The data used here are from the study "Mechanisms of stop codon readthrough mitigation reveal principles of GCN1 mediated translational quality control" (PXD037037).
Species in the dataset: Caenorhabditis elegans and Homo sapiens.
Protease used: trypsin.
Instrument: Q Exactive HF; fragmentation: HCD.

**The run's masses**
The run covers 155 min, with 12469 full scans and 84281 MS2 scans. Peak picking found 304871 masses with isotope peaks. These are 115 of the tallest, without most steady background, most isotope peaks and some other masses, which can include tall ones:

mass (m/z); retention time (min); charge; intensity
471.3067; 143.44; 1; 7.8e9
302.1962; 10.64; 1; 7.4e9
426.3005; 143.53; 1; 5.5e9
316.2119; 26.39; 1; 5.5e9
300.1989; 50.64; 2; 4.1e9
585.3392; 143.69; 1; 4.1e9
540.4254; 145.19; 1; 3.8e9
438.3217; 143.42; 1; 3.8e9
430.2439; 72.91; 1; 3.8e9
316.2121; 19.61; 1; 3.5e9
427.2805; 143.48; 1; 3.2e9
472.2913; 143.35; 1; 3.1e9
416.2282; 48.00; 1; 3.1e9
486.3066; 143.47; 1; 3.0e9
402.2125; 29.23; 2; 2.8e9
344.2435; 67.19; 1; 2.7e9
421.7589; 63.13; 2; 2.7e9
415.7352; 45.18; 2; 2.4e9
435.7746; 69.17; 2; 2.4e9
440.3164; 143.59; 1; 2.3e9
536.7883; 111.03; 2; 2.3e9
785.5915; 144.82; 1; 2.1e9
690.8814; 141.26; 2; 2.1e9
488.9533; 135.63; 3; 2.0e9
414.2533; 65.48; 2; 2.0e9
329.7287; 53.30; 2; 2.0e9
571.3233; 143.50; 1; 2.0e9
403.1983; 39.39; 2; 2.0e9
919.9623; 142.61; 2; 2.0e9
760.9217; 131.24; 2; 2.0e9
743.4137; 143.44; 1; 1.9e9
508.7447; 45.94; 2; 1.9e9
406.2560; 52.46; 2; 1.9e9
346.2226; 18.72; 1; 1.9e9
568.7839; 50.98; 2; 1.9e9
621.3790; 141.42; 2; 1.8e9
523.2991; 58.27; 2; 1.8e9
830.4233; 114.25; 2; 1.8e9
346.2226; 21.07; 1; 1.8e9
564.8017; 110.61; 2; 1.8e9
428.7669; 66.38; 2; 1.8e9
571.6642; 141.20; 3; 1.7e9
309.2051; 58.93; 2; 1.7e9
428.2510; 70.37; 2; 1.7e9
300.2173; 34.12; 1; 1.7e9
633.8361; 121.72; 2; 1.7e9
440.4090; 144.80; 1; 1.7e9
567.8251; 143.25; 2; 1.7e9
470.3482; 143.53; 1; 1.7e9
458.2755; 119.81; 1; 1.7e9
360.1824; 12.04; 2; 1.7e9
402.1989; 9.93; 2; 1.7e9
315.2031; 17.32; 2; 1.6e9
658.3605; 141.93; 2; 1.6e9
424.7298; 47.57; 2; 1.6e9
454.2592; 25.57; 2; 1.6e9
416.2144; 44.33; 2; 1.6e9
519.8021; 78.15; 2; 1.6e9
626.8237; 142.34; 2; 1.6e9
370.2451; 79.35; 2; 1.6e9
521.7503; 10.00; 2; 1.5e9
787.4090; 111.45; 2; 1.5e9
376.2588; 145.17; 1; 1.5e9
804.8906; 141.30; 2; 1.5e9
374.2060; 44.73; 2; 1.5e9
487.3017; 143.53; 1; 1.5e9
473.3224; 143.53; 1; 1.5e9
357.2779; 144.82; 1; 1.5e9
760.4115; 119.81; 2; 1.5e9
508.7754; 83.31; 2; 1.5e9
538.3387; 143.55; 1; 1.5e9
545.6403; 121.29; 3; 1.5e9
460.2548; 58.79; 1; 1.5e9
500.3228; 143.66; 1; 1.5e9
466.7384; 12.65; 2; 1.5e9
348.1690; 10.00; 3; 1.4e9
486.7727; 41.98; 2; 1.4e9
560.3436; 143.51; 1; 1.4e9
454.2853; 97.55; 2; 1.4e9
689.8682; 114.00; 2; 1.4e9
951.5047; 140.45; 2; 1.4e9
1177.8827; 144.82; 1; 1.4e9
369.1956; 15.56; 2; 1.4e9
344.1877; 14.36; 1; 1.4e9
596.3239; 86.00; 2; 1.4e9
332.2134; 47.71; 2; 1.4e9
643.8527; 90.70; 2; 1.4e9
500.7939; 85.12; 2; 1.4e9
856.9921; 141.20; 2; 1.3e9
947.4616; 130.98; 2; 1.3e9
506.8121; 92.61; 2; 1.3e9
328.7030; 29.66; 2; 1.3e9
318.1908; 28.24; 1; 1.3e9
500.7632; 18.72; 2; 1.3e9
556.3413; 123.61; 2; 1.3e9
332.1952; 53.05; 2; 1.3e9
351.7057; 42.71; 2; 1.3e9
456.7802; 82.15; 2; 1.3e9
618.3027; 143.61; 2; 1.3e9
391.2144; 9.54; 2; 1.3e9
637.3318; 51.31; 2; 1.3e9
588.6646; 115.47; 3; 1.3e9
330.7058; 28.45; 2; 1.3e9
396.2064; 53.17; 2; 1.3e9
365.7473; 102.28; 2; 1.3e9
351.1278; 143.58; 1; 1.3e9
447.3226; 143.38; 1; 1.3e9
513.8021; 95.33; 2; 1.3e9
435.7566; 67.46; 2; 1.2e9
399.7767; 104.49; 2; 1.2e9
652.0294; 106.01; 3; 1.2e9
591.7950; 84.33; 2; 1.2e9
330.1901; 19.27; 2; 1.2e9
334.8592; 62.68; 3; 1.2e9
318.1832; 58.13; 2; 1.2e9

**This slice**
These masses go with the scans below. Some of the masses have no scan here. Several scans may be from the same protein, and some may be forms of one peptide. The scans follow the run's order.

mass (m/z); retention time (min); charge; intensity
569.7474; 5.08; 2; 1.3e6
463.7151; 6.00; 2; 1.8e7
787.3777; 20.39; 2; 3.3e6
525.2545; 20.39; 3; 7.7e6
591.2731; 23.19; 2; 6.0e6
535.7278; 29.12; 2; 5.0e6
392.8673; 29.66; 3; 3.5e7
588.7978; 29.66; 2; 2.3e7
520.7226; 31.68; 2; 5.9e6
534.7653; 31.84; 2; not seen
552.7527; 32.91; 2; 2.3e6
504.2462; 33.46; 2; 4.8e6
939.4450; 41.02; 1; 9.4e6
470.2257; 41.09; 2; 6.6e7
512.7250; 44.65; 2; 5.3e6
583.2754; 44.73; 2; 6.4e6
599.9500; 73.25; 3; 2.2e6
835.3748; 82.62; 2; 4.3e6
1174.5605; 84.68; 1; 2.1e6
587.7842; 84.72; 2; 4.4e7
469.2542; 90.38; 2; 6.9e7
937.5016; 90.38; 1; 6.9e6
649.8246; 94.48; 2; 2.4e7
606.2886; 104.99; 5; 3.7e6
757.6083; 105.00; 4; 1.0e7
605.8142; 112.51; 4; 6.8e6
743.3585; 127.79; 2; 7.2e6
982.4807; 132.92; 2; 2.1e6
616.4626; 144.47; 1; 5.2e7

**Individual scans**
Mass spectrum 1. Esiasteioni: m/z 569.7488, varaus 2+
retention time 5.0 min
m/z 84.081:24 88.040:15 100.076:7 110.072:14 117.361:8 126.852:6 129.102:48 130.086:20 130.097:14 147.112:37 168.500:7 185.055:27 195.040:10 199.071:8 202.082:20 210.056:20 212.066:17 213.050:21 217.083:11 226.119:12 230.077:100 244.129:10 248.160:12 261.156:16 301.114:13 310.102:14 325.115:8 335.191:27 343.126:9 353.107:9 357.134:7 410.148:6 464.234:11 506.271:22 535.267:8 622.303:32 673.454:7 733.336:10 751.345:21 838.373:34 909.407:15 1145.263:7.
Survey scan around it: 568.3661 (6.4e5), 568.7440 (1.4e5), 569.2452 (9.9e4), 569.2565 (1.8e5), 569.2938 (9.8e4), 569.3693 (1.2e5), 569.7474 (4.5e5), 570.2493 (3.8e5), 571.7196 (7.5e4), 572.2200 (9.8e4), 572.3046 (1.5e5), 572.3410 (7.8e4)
Rank 1: DNASESAESTK
P(correct): 99%
Matched peaks:
84.08 Imm-K-NH3
88.04 a1
129.10 y1-H2O
130.09 y1-NH3
147.11 y1
199.07 internal SE-H2O
202.08 a2
212.07 b2-H2O
213.05 b2-NH3
217.08 internal SE
230.08 b2
248.16 y2
301.11 b3
335.19 y3
464.23 y4
535.27 y5
622.30 y6
733.34 y7-H2O
751.35 y7
838.37 y8
909.41 y9

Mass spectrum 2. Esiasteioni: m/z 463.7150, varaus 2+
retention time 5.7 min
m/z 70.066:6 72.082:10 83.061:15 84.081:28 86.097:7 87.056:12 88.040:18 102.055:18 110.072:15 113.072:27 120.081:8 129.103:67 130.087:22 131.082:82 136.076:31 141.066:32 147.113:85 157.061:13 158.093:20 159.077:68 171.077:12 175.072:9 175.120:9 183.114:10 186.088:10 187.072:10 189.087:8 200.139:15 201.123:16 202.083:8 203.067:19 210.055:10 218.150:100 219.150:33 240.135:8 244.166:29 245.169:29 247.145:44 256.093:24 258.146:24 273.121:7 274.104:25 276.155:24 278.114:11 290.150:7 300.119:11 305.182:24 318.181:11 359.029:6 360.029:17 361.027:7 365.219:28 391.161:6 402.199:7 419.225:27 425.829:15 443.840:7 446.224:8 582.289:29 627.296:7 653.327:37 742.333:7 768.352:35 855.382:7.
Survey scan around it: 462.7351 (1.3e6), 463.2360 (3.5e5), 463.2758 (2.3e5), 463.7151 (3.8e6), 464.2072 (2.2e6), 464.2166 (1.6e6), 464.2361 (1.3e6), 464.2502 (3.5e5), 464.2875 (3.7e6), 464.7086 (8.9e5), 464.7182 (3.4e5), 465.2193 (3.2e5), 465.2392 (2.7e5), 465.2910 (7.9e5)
Rank 1: ASDAYNSAK
P(correct): 99%
Matched peaks:
84.08 Imm-K-NH3
87.06 Imm-N
88.04 Imm-D
129.10 y1-H2O
130.09 y1-NH3
131.08 a2
136.08 Imm-Y
141.07 b2-H2O
147.11 y1
159.08 b2
175.07 internal SD-CO
187.07 internal DA
200.14 y2-H2O
201.12 y2-NH3
202.08 internal NS
203.07 internal SD
218.15 y2
256.09 b3-H2O
273.12 internal NSA
274.10 b3
278.11 internal YN
305.18 y3
402.20 y4-NH3
419.23 y4
582.29 y5
653.33 y6
768.35 y7
855.38 y8

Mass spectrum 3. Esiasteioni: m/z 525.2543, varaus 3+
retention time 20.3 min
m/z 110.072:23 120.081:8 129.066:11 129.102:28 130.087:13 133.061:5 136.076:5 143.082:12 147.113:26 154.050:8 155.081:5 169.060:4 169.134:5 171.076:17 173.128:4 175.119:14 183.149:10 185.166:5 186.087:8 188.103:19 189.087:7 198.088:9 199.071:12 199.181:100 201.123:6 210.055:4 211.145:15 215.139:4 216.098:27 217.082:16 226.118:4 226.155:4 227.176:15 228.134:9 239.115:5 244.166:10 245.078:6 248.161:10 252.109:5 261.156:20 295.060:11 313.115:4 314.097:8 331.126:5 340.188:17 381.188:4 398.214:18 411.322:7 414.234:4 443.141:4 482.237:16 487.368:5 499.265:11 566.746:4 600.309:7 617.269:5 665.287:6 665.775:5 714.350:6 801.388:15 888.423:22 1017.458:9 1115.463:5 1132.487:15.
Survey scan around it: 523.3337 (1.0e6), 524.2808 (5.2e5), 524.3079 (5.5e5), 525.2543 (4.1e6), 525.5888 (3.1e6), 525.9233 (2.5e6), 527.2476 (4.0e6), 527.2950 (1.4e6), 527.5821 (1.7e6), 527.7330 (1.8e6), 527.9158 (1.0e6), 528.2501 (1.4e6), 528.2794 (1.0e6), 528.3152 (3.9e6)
Rank 1: LINTDESSNTTHNK
P(correct): 99%
Matched peaks:
110.07 Imm-H
129.10 y1-H2O
130.09 y1-NH3
147.11 y1
188.10 internal NT-CO
189.09 internal TD-CO
198.09 internal NT-H2O
199.07 internal TD-H2O
199.18 a2
216.10 internal NT
217.08 internal TD
227.18 b2
228.13 internal IN
239.12 internal TH
245.08 internal DE
252.11 internal HN
261.16 y2
313.12 internal NTD-H2O
331.13 internal NTD
381.19 y3-NH3
398.21 y3
482.24 y4-NH3
499.27 y4
566.75 y10++
600.31 y5
617.27 y11++
665.29 y12-H2O++
665.78 y12-NH3++
714.35 y6
801.39 y7
888.42 y8
1017.46 y9
1115.46 y10-NH3
1132.49 y10

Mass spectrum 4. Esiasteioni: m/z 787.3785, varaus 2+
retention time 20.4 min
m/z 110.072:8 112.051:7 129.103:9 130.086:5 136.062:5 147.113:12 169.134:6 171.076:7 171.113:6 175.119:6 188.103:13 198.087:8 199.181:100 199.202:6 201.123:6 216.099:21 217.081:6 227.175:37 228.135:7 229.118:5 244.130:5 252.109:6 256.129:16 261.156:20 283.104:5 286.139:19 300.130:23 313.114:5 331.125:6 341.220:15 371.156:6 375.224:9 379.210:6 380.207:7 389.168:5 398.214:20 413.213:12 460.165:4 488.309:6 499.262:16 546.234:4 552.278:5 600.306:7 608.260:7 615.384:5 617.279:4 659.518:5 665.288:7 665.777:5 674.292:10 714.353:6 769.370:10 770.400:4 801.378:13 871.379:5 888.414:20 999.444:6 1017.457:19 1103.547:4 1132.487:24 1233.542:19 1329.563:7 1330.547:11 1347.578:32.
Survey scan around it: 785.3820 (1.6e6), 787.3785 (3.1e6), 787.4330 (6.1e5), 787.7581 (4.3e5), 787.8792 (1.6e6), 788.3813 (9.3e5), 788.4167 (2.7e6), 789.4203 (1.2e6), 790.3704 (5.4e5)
The same neutral mass as scan 3, in a different charge state and at about the same time. The peaks in common include that scan's y3, y4, y5, y6, y7, y8, y9 and y10.
Rank 1: LINTDESSNTTHNK
P(correct): 99%
Matched peaks:
110.07 Imm-H
129.10 y1-H2O
130.09 y1-NH3
147.11 y1
188.10 internal NT-CO
198.09 internal NT-H2O
199.18 a2
216.10 internal NT
217.08 internal TD
227.18 b2
228.14 internal IN
244.13 y2-NH3
252.11 internal HN
261.16 y2
313.11 internal NTD-H2O
331.13 internal NTD
341.22 b3
398.21 y3
460.17 internal NTDE
499.26 y4
600.31 y5
608.26 y11-H2O++
665.29 y12-H2O++
665.78 y12-NH3++
674.29 y12++
714.35 y6
801.38 y7
888.41 y8
999.44 y9-H2O
1017.46 y9
1132.49 y10
1233.54 y11
1329.56 y12-H2O
1330.55 y12-NH3
1347.58 y12

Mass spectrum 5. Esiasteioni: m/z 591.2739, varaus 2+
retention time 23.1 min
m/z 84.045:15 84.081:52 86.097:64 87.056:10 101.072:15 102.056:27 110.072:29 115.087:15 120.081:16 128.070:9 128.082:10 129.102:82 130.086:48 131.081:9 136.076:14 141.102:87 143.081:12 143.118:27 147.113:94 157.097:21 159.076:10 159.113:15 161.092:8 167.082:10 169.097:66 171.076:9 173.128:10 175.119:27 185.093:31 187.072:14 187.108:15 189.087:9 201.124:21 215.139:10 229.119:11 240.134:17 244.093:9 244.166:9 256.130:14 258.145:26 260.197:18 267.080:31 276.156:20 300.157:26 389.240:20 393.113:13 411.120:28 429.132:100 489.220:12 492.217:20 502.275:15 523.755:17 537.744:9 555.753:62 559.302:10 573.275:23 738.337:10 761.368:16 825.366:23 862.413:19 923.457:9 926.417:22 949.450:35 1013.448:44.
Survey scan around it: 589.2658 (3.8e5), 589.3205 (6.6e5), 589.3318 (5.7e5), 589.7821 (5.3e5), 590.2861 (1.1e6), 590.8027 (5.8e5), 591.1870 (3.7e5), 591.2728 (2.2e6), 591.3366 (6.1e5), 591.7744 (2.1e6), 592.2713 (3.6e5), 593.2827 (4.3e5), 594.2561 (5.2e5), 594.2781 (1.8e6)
Rank 1: APSTSM[+15.9949]SDIEK
P(correct): 99%
Matched peaks:
84.05 Imm-E-H2O
84.08 Imm-K-NH3
86.10 Imm-L/I
102.06 Imm-E
129.10 y1-H2O
130.09 y1-NH3
141.10 a2
147.11 y1
169.10 b2
256.13 b3
258.15 y2-H2O
276.16 y2
389.24 y3
523.76 y10-CH4SO++
555.75 y10++
738.34 y6
761.37 y7-CH4SO
825.37 y7
862.41 y8-CH4SO
926.42 y8
949.45 y9-CH4SO
1013.45 y9

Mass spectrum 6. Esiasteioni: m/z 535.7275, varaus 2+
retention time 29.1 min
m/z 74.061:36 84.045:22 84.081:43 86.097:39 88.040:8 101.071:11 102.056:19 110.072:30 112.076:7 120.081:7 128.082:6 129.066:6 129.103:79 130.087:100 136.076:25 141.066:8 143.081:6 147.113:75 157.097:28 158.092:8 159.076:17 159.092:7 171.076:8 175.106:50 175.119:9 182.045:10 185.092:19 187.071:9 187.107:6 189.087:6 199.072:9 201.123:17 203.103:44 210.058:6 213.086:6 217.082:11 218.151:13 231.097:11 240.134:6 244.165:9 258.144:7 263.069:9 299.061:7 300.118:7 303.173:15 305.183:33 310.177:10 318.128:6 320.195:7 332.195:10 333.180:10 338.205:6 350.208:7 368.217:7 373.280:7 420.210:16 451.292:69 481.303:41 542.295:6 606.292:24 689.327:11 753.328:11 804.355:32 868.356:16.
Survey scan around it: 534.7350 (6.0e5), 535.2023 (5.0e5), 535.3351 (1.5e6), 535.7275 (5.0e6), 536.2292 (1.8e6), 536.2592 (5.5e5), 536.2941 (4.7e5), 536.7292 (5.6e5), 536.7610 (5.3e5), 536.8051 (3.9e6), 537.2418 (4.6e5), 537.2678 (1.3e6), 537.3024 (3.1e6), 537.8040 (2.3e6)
Rank 1: TTDM[+15.9949]WDSAK
P(correct): 99%
Matched peaks:
74.06 a1
84.08 Imm-K-NH3
88.04 Imm-D
129.10 y1-H2O
130.09 y1-NH3
147.11 y1
159.09 Imm-W
175.11 a2
185.09 b2-H2O
201.12 y2-NH3
203.10 b2
218.15 y2
300.12 b3-H2O
305.18 y3
318.13 b3
420.21 y4
606.29 y5
689.33 y6-CH4SO
753.33 y6
804.36 y7-CH4SO
868.36 y7

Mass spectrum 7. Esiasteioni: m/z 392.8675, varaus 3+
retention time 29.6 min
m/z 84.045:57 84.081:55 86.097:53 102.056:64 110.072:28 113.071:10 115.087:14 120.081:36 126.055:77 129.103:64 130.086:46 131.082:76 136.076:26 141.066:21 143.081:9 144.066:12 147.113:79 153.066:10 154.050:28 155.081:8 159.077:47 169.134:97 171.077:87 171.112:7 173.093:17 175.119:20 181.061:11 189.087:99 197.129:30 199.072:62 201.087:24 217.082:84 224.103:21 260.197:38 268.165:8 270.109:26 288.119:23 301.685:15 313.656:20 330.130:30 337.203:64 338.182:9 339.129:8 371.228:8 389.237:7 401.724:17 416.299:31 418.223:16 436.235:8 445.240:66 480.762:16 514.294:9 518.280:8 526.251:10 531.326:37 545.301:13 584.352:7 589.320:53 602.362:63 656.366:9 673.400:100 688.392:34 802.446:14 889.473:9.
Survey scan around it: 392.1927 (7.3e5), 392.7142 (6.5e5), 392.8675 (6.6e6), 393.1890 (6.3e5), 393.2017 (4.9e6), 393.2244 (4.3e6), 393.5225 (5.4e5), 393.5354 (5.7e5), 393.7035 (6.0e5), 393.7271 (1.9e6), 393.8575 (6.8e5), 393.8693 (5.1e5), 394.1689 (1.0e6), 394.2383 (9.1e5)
Rank 1: ESASEAADRLK
P(correct): 99%
Matched peaks:
84.05 Imm-E-H2O
84.08 Imm-K-NH3
86.10 Imm-L/I
102.06 a1
115.09 internal AA-CO
129.10 y1-H2O
130.09 y1-NH3
131.08 internal SA-CO
141.07 internal SA-H2O
143.08 internal AA
147.11 y1
159.08 internal SA
173.09 internal EA-CO
189.09 a2
199.07 b2-H2O
201.09 internal EA
217.08 b2
260.20 y2
270.11 b3-H2O
288.12 b3
301.69 y5++
337.20 y6++
401.72 y7++
416.30 y3
436.24 y8-H2O++
445.24 y8++
480.76 y9++
514.29 y4-NH3
531.33 y4
584.35 y5-H2O
602.36 y5
673.40 y6
802.45 y7
889.47 y8

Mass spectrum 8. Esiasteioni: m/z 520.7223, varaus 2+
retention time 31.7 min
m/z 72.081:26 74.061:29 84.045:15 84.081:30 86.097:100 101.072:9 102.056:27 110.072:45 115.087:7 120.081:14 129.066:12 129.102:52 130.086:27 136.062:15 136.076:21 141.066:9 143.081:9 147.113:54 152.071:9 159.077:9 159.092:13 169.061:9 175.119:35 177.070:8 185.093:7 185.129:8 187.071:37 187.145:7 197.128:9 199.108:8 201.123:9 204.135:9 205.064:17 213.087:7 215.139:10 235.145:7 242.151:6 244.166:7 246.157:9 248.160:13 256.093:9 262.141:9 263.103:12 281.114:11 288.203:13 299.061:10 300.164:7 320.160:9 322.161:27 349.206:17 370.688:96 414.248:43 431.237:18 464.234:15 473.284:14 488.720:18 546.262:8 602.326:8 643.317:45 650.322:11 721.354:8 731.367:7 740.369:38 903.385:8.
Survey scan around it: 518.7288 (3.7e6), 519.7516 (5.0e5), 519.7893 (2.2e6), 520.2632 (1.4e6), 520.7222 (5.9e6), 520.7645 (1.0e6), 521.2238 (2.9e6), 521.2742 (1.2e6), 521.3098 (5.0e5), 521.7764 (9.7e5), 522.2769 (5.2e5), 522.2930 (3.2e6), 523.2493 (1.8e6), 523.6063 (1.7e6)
Rank 1: M[+15.9949]GDAWDTTK
P(correct): 99%
Matched peaks:
74.06 Imm-T
84.08 Imm-K-NH3
129.10 y1-H2O
130.09 y1-NH3
141.07 b2-CH4SO
147.11 y1
159.09 Imm-W
177.07 a2
205.06 b2
248.16 y2
256.09 b3-CH4SO
349.21 y3
464.23 y4
488.72 precursor-CH4SO++
721.35 y6

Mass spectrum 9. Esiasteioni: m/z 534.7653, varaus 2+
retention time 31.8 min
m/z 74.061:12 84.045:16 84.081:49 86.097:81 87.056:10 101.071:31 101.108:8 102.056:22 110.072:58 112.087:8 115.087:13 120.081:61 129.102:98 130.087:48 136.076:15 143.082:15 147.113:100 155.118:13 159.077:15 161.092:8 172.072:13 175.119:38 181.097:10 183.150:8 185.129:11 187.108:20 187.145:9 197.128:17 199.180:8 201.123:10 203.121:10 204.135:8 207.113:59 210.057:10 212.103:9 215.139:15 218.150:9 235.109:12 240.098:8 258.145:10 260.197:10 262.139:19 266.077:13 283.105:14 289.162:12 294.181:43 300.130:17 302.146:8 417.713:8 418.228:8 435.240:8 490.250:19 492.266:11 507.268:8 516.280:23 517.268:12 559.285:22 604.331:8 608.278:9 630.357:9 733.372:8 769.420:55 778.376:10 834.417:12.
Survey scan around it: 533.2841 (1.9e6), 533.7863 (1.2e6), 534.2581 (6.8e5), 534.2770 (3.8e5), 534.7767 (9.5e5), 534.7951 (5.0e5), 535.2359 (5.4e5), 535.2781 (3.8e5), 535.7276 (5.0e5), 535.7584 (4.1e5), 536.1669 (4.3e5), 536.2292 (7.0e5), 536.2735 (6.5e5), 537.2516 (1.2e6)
Rank 1: SFTEK[+58.0055]VGDK
P(correct): 75%
Lower-ranked matches: none of these [25%]
Matched peaks:
74.06 Imm-T
84.05 Imm-E-H2O
84.08 Imm-K-NH3
101.11 Imm-K
102.06 Imm-E
120.08 Imm-F
129.10 y1-H2O
130.09 y1-NH3
147.11 y1
207.11 a2
235.11 b2
262.14 y2
417.71 y7++
418.23 y4
604.33 y5
733.37 y6
834.42 y7

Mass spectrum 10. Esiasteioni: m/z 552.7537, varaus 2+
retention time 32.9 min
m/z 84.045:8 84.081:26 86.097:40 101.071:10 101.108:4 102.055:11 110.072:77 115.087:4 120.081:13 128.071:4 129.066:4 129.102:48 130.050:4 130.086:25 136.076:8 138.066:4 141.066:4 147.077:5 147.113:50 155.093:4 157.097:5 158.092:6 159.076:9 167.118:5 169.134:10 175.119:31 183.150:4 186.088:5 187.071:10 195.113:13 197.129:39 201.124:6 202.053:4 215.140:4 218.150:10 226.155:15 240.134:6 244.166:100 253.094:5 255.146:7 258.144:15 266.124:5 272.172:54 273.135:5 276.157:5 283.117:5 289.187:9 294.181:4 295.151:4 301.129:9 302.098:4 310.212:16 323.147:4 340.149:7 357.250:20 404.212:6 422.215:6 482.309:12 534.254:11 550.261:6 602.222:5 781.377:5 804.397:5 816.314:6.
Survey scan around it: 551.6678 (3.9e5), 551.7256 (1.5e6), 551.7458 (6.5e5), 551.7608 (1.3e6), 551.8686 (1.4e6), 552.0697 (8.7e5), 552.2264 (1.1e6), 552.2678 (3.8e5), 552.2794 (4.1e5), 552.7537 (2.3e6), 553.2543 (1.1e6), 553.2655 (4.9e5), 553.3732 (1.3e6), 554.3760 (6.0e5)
Rank 1: H[+15.9949]FDDAVDAAK
P(correct): 65%
Lower-ranked matches: none of these [35%]
Matched peaks:
84.08 Imm-K-NH3
101.11 Imm-K
110.07 Imm-H
120.08 Imm-F
129.10 y1-H2O
130.09 y1-NH3
147.11 y1
201.12 y2-NH3
218.15 y2
273.14 a2
283.12 b2-H2O
289.19 y3
301.13 b2
302.10 internal DDA
404.21 y4
602.22 b5
816.31 b7

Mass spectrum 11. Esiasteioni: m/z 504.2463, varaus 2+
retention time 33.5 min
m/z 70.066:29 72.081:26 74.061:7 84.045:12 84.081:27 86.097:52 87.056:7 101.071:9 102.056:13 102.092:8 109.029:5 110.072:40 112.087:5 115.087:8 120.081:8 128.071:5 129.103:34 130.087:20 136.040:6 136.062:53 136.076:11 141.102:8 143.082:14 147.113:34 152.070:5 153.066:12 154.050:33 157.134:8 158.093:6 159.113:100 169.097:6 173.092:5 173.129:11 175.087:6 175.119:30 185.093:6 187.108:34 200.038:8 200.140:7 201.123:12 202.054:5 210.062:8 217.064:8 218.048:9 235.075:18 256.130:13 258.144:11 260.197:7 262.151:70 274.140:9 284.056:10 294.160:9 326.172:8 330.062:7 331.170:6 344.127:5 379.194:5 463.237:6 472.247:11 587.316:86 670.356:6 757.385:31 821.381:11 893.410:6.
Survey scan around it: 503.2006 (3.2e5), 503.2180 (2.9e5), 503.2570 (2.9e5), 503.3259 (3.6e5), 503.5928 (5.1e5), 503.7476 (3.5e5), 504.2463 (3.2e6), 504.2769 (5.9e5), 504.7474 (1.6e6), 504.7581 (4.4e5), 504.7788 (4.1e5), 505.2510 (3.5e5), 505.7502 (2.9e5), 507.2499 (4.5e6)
Rank 1: SVSM[+15.9949]PLDSR
P(correct): 98%
Matched peaks:
70.07 Imm-P
72.08 Imm-V
86.10 Imm-L/I
112.09 Imm-R-NH3
158.09 y1-NH3
159.11 a2
169.10 b2-H2O
175.12 y1
187.11 b2
217.06 internal SM[+15.9949]-H2O
235.08 internal SM[+15.9949]
256.13 b3-H2O
262.15 y2
274.14 b3
294.16 y5++
326.17 internal PLD
472.25 y4-H2O
587.32 y5
670.36 y6-CH4SO
757.39 y7-CH4SO
821.38 y7

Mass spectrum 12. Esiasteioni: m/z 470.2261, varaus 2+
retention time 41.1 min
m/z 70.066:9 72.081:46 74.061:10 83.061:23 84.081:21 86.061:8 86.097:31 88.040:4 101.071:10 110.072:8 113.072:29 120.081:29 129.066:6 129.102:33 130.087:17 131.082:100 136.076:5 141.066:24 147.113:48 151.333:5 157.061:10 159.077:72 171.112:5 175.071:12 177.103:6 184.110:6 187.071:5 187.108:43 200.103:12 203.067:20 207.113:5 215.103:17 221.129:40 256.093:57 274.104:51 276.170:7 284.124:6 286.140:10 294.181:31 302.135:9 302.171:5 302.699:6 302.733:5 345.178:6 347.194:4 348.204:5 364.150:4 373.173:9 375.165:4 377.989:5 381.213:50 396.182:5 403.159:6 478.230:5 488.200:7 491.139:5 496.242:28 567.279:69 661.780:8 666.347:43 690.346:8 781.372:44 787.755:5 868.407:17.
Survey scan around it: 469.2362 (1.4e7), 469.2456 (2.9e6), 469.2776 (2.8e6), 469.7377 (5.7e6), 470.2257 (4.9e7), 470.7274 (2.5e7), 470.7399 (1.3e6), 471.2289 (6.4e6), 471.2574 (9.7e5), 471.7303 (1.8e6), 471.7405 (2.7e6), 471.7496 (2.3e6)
Rank 1: ASDVADSFK
P(correct): 99%
Matched peaks:
72.08 Imm-V
84.08 Imm-K-NH3
88.04 Imm-D
120.08 Imm-F
129.10 y1-H2O
130.09 y1-NH3
131.08 a2
141.07 b2-H2O
147.11 y1
159.08 b2
171.11 internal VA
175.07 internal SD-CO
187.07 internal AD
187.11 internal DV-CO
203.07 internal SD
215.10 internal DV
256.09 b3-H2O
274.10 b3
276.17 y2-H2O
284.12 internal SDV-H2O
286.14 internal DVA
294.18 y2
302.14 internal SDV
345.18 a4
373.17 b4
381.21 y3
478.23 y4-H2O
496.24 y4
567.28 y5
666.35 y6
781.37 y7
868.41 y8

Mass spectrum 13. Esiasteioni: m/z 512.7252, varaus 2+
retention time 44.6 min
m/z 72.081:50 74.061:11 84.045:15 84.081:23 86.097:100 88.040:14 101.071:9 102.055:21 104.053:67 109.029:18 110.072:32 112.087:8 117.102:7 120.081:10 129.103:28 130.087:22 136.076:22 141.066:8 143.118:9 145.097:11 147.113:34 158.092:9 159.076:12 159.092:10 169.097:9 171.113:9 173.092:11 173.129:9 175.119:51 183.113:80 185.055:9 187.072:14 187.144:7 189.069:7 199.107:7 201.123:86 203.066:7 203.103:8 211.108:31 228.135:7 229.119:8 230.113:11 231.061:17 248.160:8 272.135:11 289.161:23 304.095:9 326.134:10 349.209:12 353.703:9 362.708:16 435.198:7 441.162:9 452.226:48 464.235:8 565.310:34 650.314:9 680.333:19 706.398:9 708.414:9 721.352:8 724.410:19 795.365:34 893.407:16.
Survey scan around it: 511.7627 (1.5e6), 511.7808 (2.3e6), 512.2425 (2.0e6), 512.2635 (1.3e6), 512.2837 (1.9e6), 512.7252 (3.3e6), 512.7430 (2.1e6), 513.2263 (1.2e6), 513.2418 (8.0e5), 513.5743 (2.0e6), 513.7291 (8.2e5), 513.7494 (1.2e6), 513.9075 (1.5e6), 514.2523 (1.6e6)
Against scan 8, this peptide measures about 15.99 Da lighter. The peaks in common include scan 8's y1, y2, y3, y4 and y6. Shifted by that mass: scan 8's b2 to 189.07.
Rank 1: MGDAWDTTK
P(correct): 99%
Matched peaks:
74.06 Imm-T
84.08 Imm-K-NH3
88.04 Imm-D
104.05 Imm-M
129.10 y1-H2O
130.09 y1-NH3
147.11 y1
159.09 Imm-W
189.07 b2
248.16 y2
304.10 b3
349.21 y3
464.24 y4
650.31 y5
721.35 y6
893.41 y8
Likely interfering peptide: EVDDLYNR, 2+, precursor 512.24. Ions: y1 175.12, b2 229.12, y2 289.16, y3 452.23, y4 565.31, y5 680.33, y6 795.37

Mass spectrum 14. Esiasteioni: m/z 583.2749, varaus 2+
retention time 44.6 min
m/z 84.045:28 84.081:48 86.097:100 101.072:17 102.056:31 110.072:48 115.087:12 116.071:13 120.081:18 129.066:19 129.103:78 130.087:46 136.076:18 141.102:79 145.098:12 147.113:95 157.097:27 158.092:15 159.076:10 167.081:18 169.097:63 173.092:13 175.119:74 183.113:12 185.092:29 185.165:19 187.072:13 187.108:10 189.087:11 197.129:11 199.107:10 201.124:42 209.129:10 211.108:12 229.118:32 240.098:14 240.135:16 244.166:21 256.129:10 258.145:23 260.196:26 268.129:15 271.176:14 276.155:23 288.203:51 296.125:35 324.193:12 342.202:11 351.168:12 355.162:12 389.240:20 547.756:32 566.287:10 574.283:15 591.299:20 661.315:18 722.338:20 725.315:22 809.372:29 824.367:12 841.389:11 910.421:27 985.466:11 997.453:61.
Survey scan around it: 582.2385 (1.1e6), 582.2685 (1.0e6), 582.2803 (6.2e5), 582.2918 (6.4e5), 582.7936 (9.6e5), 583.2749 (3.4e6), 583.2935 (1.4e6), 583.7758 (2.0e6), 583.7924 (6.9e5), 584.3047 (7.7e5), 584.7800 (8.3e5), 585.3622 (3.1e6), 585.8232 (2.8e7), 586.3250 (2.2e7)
Relative to scan 5, the neutral mass is about 16.00 Da lighter. The peaks in common include scan 5's b2, b3, y1, y2 and y3. Moved by the same mass, divided by the ion's charge: scan 5's y6 to 722.34, y7 to 809.37, y8 to 910.42, y9 to 997.45, y10++ to 547.76.
Rank 1: APSTSMSDIEK
P(correct): 99%
Matched peaks:
84.05 Imm-E-H2O
84.08 Imm-K-NH3
86.10 Imm-L/I
102.06 Imm-E
129.10 y1-H2O
130.09 y1-NH3
141.10 a2
147.11 y1
169.10 b2
256.13 b3
258.15 y2-H2O
276.16 y2
389.24 y3
547.76 y10++
591.30 y5
722.34 y6
809.37 y7
910.42 y8
997.45 y9

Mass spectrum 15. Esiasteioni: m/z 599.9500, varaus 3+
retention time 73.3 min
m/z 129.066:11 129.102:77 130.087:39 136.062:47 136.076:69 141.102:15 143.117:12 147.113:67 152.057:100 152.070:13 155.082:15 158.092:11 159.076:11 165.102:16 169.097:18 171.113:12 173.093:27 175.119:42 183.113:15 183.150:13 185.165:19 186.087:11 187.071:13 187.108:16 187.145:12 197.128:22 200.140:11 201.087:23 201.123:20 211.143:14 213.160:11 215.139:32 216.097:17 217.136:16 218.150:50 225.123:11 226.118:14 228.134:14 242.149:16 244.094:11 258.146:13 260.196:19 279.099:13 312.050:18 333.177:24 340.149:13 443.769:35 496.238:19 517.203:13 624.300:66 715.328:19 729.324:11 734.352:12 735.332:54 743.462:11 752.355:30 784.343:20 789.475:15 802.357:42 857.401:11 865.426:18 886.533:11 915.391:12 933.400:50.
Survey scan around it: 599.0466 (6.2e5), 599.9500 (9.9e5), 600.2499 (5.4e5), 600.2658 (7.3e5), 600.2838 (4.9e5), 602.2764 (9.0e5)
Rank 1: KVGDAEDSMIQGAYDAK
P(correct): 99%
Matched peaks:
129.07 internal GA
129.10 y1-H2O
130.09 y1-NH3
136.08 Imm-Y
147.11 y1
158.09 internal QG-CO
159.08 internal DA-CO
173.09 internal AE-CO
186.09 internal QG
187.07 internal DA
200.14 y2-H2O
201.09 internal AE
201.12 y2-NH3
211.14 b2-NH3
218.15 y2
242.15 internal IQ
244.09 internal GDA
279.10 internal YD
333.18 y3
496.24 y4
624.30 y6
715.33 b7
734.35 y7-H2O
735.33 y7-NH3
752.36 y7
784.34 b8-H2O
802.36 b8
915.39 b9-H2O
933.40 b9

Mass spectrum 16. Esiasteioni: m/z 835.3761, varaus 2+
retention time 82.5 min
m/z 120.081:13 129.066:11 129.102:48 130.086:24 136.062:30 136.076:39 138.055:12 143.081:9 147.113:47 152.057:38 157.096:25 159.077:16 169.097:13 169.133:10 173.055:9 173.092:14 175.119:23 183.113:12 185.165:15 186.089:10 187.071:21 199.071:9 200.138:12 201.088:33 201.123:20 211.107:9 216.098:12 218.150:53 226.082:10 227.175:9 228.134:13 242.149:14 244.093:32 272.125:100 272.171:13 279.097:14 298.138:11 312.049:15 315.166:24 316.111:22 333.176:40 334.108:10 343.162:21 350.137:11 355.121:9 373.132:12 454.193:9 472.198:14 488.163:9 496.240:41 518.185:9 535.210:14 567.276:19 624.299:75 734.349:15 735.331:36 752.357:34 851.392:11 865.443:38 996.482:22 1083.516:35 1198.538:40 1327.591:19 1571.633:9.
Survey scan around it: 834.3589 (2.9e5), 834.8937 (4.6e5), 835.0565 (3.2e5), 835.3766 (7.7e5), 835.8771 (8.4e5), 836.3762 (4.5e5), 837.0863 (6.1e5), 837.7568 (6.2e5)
Compared with scan 15, the neutral mass is about 128.09 Da lighter. The peaks in common include that scan's y1, y2, y3, y4, y6 and y7.
Rank 1: VGDAEDSMIQGAYDAK
P(correct): 99%
Matched peaks:
129.07 internal GA
129.10 a2
130.09 y1-NH3
136.08 Imm-Y
147.11 y1
157.10 b2
159.08 internal DA-CO
173.06 internal GD
173.09 internal AE-CO
186.09 internal QG
187.07 internal DA
200.14 y2-H2O
201.09 internal AE
201.12 y2-NH3
218.15 y2
242.15 internal IQ
244.09 internal GDA
272.13 b3
279.10 internal YD
315.17 y3-H2O
333.18 y3
334.11 internal DSM
343.16 b4
350.14 internal AYD
454.19 b5-H2O
472.20 b5
496.24 y4
567.28 y5
624.30 y6
734.35 y7-H2O
735.33 y7-NH3
752.36 y7
865.44 y8
996.48 y9
1083.52 y10
1198.54 y11
1327.59 y12

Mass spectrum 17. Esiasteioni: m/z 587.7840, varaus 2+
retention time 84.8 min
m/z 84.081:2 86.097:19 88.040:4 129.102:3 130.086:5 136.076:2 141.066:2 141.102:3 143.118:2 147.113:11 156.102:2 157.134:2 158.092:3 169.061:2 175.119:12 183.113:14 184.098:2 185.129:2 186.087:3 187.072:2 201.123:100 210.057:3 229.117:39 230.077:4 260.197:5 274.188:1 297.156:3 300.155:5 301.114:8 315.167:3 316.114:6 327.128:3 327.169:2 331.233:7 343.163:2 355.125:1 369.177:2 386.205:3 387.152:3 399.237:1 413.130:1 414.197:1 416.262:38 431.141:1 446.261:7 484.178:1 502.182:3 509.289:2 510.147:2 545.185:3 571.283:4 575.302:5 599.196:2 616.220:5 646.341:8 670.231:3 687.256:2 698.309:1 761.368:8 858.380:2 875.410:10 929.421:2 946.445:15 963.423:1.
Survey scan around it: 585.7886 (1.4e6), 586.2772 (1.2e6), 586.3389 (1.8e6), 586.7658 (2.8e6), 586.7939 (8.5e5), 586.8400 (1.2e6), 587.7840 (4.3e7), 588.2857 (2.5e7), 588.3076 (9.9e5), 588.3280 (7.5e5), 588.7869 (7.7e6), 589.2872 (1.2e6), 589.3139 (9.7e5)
Rank 1: DLANDAEDAIK
P(correct): 99%
Matched peaks:
84.08 Imm-K-NH3
86.10 Imm-L/I
88.04 a1
129.10 y1-H2O
130.09 y1-NH3
147.11 y1
157.13 internal LA-CO
158.09 internal AN-CO
185.13 internal LA
186.09 internal AN
187.07 internal DA
201.12 a2
229.12 b2
230.08 internal ND
260.20 y2
300.16 b3
301.11 internal AND
316.11 internal DAE
331.23 y3
386.21 a4
387.15 internal AEDA
414.20 b4
431.14 internal DAED
446.26 y4
575.30 y5
646.34 y6
761.37 y7
858.38 y8-NH3
875.41 y8
929.42 y9-NH3
946.45 y9

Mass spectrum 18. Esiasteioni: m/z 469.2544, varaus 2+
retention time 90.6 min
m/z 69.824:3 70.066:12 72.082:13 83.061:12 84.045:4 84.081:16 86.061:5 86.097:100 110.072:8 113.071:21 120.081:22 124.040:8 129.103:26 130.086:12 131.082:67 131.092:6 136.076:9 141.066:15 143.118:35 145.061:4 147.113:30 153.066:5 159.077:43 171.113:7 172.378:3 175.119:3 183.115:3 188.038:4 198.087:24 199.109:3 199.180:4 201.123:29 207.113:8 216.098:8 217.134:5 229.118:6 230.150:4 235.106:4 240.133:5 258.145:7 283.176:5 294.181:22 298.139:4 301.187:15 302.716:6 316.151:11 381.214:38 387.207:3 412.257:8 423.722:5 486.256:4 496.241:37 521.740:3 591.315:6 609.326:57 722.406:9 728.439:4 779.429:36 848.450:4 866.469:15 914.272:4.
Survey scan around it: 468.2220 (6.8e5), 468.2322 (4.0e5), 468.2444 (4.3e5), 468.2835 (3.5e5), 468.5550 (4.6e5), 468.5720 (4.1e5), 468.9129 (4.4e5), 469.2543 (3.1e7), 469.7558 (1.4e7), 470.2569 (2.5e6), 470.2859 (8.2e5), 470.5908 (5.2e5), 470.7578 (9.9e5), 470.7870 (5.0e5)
Rank 1: ASGILDSFK
P(correct): 99%
Matched peaks:
84.08 Imm-K-NH3
86.10 Imm-L/I
120.08 Imm-F
129.10 y1-H2O
130.09 y1-NH3
131.08 a2
141.07 b2-H2O
143.12 internal GI-CO
145.06 internal SG
147.11 y1
159.08 b2
171.11 internal GI
198.09 b3-H2O
201.12 internal LD-CO
207.11 internal SF-CO
216.10 b3
229.12 internal LD
235.11 internal SF
240.13 internal SGI-H2O
258.15 internal SGI
294.18 y2
298.14 internal LDS-H2O
316.15 internal LDS
381.21 y3
496.24 y4
591.32 y5-H2O
609.33 y5
722.41 y6
779.43 y7
848.45 y8-H2O
866.47 y8

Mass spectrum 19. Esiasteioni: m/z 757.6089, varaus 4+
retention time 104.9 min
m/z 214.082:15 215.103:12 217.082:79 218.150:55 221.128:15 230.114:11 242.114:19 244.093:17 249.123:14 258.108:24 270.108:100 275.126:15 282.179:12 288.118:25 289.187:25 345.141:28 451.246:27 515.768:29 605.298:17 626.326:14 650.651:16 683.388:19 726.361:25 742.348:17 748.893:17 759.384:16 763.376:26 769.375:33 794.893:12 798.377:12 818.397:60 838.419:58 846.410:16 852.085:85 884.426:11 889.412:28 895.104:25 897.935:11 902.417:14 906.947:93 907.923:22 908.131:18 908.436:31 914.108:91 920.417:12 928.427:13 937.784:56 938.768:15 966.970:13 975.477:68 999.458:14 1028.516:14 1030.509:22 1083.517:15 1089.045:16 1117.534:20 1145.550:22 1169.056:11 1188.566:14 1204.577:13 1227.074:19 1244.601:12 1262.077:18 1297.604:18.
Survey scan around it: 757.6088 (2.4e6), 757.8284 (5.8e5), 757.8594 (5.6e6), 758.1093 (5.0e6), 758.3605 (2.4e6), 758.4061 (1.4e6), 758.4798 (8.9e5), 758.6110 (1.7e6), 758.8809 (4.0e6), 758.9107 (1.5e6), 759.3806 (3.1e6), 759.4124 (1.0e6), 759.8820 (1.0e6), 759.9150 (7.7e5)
Rank 1: DTAGETFENIHHSATTAVDEARENAAAAK
P(correct): 99%
Matched peaks:
215.10 internal VD
217.08 b2
218.15 y2
221.13 internal TF-CO
230.11 internal TAG
244.09 internal EN
249.12 internal TF
258.11 internal AGE
270.11 b3-H2O
275.13 internal HH
288.12 b3
289.19 y3
345.14 b4
451.25 y9++
515.77 y10++
650.65 y19+++
726.36 y21+++
759.38 y15++
769.38 y22+++
794.89 y16++
818.40 y23+++
838.42 y17++
852.09 y24+++
895.10 y25+++
897.94 y18-H2O++
906.95 y18++
914.11 y26+++
937.78 y27+++
966.97 y19-NH3++
975.48 y19++
999.46 b19++
1089.05 y21++
1145.55 y11
1227.07 y23++

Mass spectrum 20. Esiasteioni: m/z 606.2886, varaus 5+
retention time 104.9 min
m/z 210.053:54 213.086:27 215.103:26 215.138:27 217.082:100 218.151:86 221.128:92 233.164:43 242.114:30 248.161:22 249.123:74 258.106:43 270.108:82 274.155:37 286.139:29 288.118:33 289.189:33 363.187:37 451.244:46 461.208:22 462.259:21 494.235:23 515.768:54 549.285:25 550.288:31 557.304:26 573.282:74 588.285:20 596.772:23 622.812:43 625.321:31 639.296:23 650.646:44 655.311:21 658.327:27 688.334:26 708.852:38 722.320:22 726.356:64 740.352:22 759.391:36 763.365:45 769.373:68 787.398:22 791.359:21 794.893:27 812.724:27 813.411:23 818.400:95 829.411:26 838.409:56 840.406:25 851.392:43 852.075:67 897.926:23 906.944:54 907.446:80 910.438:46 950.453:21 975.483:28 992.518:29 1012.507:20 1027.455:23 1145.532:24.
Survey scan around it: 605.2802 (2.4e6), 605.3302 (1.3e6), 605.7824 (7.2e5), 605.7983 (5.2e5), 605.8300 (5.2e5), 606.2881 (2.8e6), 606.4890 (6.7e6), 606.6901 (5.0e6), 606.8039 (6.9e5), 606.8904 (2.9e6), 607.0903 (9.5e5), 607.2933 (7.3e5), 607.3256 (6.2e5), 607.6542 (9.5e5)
Same neutral mass as scan 19, at another charge and at about the same time. Shared peaks include that scan's y17++, y18++, y19++, y19+++, y21+++, y22+++, y23+++ and y24+++.
Rank 1: DTAGETFENIHHSATTAVDEARENAAAAK
P(correct): 99%
Matched peaks:
215.10 internal VD
217.08 b2
218.15 y2
221.13 internal TF-CO
249.12 internal TF
258.11 internal AGE
270.11 b3-H2O
286.14 internal AVD
288.12 b3
289.19 y3
451.24 y9++
494.24 internal ENIH
515.77 y10++
573.28 y11++
622.81 y12++
650.65 y19+++
658.33 y13++
688.33 y20+++
708.85 y14++
726.36 y21+++
759.39 y15++
769.37 y22+++
794.89 y16++
813.41 y8-NH3
818.40 y23+++
829.41 y17-H2O++
838.41 y17++
852.08 y24+++
897.93 y18-H2O++
906.94 y18++
907.45 y18++ 13C
975.48 y19++
1012.51 y10-H2O
1145.53 y11

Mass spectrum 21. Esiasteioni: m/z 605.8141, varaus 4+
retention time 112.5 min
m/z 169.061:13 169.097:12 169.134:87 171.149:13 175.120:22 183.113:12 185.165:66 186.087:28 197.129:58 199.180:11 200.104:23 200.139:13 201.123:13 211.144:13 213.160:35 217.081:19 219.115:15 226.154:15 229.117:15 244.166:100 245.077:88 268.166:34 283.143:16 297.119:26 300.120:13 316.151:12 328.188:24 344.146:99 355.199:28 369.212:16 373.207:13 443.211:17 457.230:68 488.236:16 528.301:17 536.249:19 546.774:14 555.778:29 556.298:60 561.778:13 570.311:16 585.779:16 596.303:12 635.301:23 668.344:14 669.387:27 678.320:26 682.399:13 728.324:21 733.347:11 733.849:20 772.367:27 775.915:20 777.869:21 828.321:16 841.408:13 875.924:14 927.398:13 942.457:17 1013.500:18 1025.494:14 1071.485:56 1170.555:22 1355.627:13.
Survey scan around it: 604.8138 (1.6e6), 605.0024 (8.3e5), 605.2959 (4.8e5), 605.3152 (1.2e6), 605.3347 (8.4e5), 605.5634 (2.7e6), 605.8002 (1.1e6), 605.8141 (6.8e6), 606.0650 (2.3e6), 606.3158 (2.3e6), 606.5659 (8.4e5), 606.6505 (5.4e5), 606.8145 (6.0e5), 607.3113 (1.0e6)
Rank 1: LVDEVIPVAQGQVGNQHFDEPK via the M+1 peak
P(correct): 99%
Matched peaks:
169.13 internal PV-CO
185.17 a2
186.09 internal QG
197.13 internal PV
200.10 internal AQ
201.12 internal EV-CO
211.14 internal IP
213.16 b2
217.08 internal DE-CO
226.15 y2-H2O
229.12 internal EV
244.17 y2
245.08 internal DE
268.17 internal PVA
328.19 b3
344.15 internal VDE
355.20 y3-H2O
373.21 y3
443.21 internal VDEV
457.23 b4
488.24 y4
528.30 a5
536.25 y9++
556.30 b5
585.78 y10++
635.30 y5
669.39 b6
678.32 y12++
733.35 y13-H2O++
733.85 y13-H2O++ 13C
772.37 y6
777.87 y14++
875.92 y16++
1071.49 y9
1170.56 y10
1355.63 y12

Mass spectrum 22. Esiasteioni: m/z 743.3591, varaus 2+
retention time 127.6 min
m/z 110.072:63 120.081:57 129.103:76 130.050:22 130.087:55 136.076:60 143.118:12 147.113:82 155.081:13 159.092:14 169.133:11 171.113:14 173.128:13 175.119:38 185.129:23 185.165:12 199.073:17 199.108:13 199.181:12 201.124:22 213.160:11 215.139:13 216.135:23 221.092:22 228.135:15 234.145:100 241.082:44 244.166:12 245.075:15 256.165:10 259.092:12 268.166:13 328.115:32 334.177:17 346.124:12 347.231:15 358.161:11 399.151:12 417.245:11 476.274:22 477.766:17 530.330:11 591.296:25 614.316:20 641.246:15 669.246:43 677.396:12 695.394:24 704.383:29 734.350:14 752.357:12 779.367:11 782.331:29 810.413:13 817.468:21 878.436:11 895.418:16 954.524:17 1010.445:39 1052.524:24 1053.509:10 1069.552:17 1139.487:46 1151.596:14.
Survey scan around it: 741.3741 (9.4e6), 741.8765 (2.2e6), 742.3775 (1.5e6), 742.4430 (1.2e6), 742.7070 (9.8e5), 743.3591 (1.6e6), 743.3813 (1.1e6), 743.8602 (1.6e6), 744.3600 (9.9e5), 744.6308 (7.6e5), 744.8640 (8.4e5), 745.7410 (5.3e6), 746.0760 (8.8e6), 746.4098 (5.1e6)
Rank 1: [+42.0106]-SESADHLLDELSK
P(correct): 99%
Matched peaks:
110.07 Imm-H
129.10 y1-H2O
130.05 b1
130.09 y1-NH3
147.11 y1
173.13 internal LS-CO
201.12 internal LS
216.14 y2-H2O
234.15 y2
241.08 b2-H2O
245.08 internal DE
259.09 b2
328.12 b3-H2O
346.12 b3
347.23 y3
358.16 internal LDE
399.15 b4-H2O
476.27 y4
477.77 y8++
591.30 y5
614.32 y11++
669.25 b6
704.38 y6
734.35 precursor-H2O++
782.33 b7
817.47 y7
895.42 b8
954.52 y8
1010.45 b9
1052.52 y9-NH3
1069.55 y9
1139.49 b10

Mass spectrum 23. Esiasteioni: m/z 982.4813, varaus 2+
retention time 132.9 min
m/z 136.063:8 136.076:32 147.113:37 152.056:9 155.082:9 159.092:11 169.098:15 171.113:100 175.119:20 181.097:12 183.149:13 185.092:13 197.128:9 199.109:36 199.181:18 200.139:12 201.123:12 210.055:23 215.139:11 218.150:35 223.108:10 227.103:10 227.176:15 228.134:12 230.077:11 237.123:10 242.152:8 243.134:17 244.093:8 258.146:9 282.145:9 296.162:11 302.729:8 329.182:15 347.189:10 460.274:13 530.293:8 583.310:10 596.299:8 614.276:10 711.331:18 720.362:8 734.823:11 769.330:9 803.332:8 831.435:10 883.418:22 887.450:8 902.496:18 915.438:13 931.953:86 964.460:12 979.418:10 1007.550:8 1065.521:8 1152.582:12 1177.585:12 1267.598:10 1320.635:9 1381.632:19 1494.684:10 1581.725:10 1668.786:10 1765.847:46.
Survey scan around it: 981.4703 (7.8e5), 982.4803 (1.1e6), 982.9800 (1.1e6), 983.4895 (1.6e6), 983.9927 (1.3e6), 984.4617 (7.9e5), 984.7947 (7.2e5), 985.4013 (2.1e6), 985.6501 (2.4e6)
Rank 1: TPPSSLNDSYAEELLEAK
P(correct): 99%
Matched peaks:
136.08 Imm-Y
147.11 y1
171.11 a2
181.10 b2-H2O
185.09 internal PS
199.11 b2
199.18 internal LL-CO
200.14 y2-H2O
201.12 y2-NH3
215.14 internal EL-CO
218.15 y2
227.18 internal LL
228.13 internal LN
230.08 internal ND
243.13 internal EL
282.15 internal PPS
296.16 b3
329.18 y3-H2O
347.19 y3
460.27 y4
583.31 b6
596.30 internal PPSSLN
614.28 internal PSSLND
831.44 y7
883.42 y16++
902.50 y8
931.95 y17++
1152.58 y10
1267.60 y11
1381.63 y12
1668.79 y15
1765.85 y16

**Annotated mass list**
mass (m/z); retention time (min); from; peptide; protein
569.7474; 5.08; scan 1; DNASESAESTK; lea-1
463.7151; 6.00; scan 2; ASDAYNSAK; lea-1
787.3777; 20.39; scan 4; LINTDESSNTTHNK; lea-1
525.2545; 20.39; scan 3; LINTDESSNTTHNK; lea-1
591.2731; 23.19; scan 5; APSTSM[+15.9949]SDIEK; sst-20
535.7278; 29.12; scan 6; TTDM[+15.9949]WDSAK; lea-1
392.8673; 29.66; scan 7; ESASEAADRLK; lea-1
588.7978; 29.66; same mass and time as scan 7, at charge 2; ESASEAADRLK; lea-1
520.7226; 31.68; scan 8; M[+15.9949]GDAWDTTK; lea-1
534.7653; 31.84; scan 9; SFTEK[+58.0055]VGDK (uncertain); lea-1, if the peptide is right
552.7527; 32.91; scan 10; H[+15.9949]FDDAVDAAK (uncertain); lea-1, if the peptide is right
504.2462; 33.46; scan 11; SVSM[+15.9949]PLDSR; sst-20
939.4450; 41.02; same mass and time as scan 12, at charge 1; ASDVADSFK; lea-1
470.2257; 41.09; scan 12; ASDVADSFK; lea-1
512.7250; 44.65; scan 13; MGDAWDTTK; lea-1
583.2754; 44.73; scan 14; APSTSMSDIEK; sst-20
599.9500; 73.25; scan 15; KVGDAEDSMIQGAYDAK; lea-1
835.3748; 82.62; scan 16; VGDAEDSMIQGAYDAK; lea-1
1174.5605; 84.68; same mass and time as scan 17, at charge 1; DLANDAEDAIK; lea-1
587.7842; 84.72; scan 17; DLANDAEDAIK; lea-1
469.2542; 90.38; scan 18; ASGILDSFK; lea-1
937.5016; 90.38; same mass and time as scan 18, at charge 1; ASGILDSFK; lea-1
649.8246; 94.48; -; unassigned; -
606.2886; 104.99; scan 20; DTAGETFENIHHSATTAVDEARENAAAAK; lea-1
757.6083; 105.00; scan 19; DTAGETFENIHHSATTAVDEARENAAAAK; lea-1
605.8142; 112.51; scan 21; LVDEVIPVAQGQVGNQHFDEPK via the M+1 peak; lea-1
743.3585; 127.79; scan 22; [+42.0106]-SESADHLLDELSK; lea-1
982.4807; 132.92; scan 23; TPPSSLNDSYAEELLEAK; lea-1
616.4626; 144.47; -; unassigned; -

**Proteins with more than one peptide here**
- Scans 1, 2, 3, 4, 6, 7, 8, 12, 13, 15, 16, 17, 18, 19, 20, 21, 22 and 23: 15 peptides of Plant Late Embryo Abundant (LEA) related (lea-1, H2FLL1). These scans cover residues 18-30, 32-53, 57-88, 156-172, 218-228, 289-297, 311-319, 362-370, 413-421, 839-847, 990-1000 and 1142-1181 of its 1397 residues. Scans 9 and 10 may belong here too.
- Scans 5, 11 and 14: 2 peptides of Sperm Specific Transcript (sst-20, Q9TXJ7). These scans cover residues 151-161 and 208-216 of its 231 residues.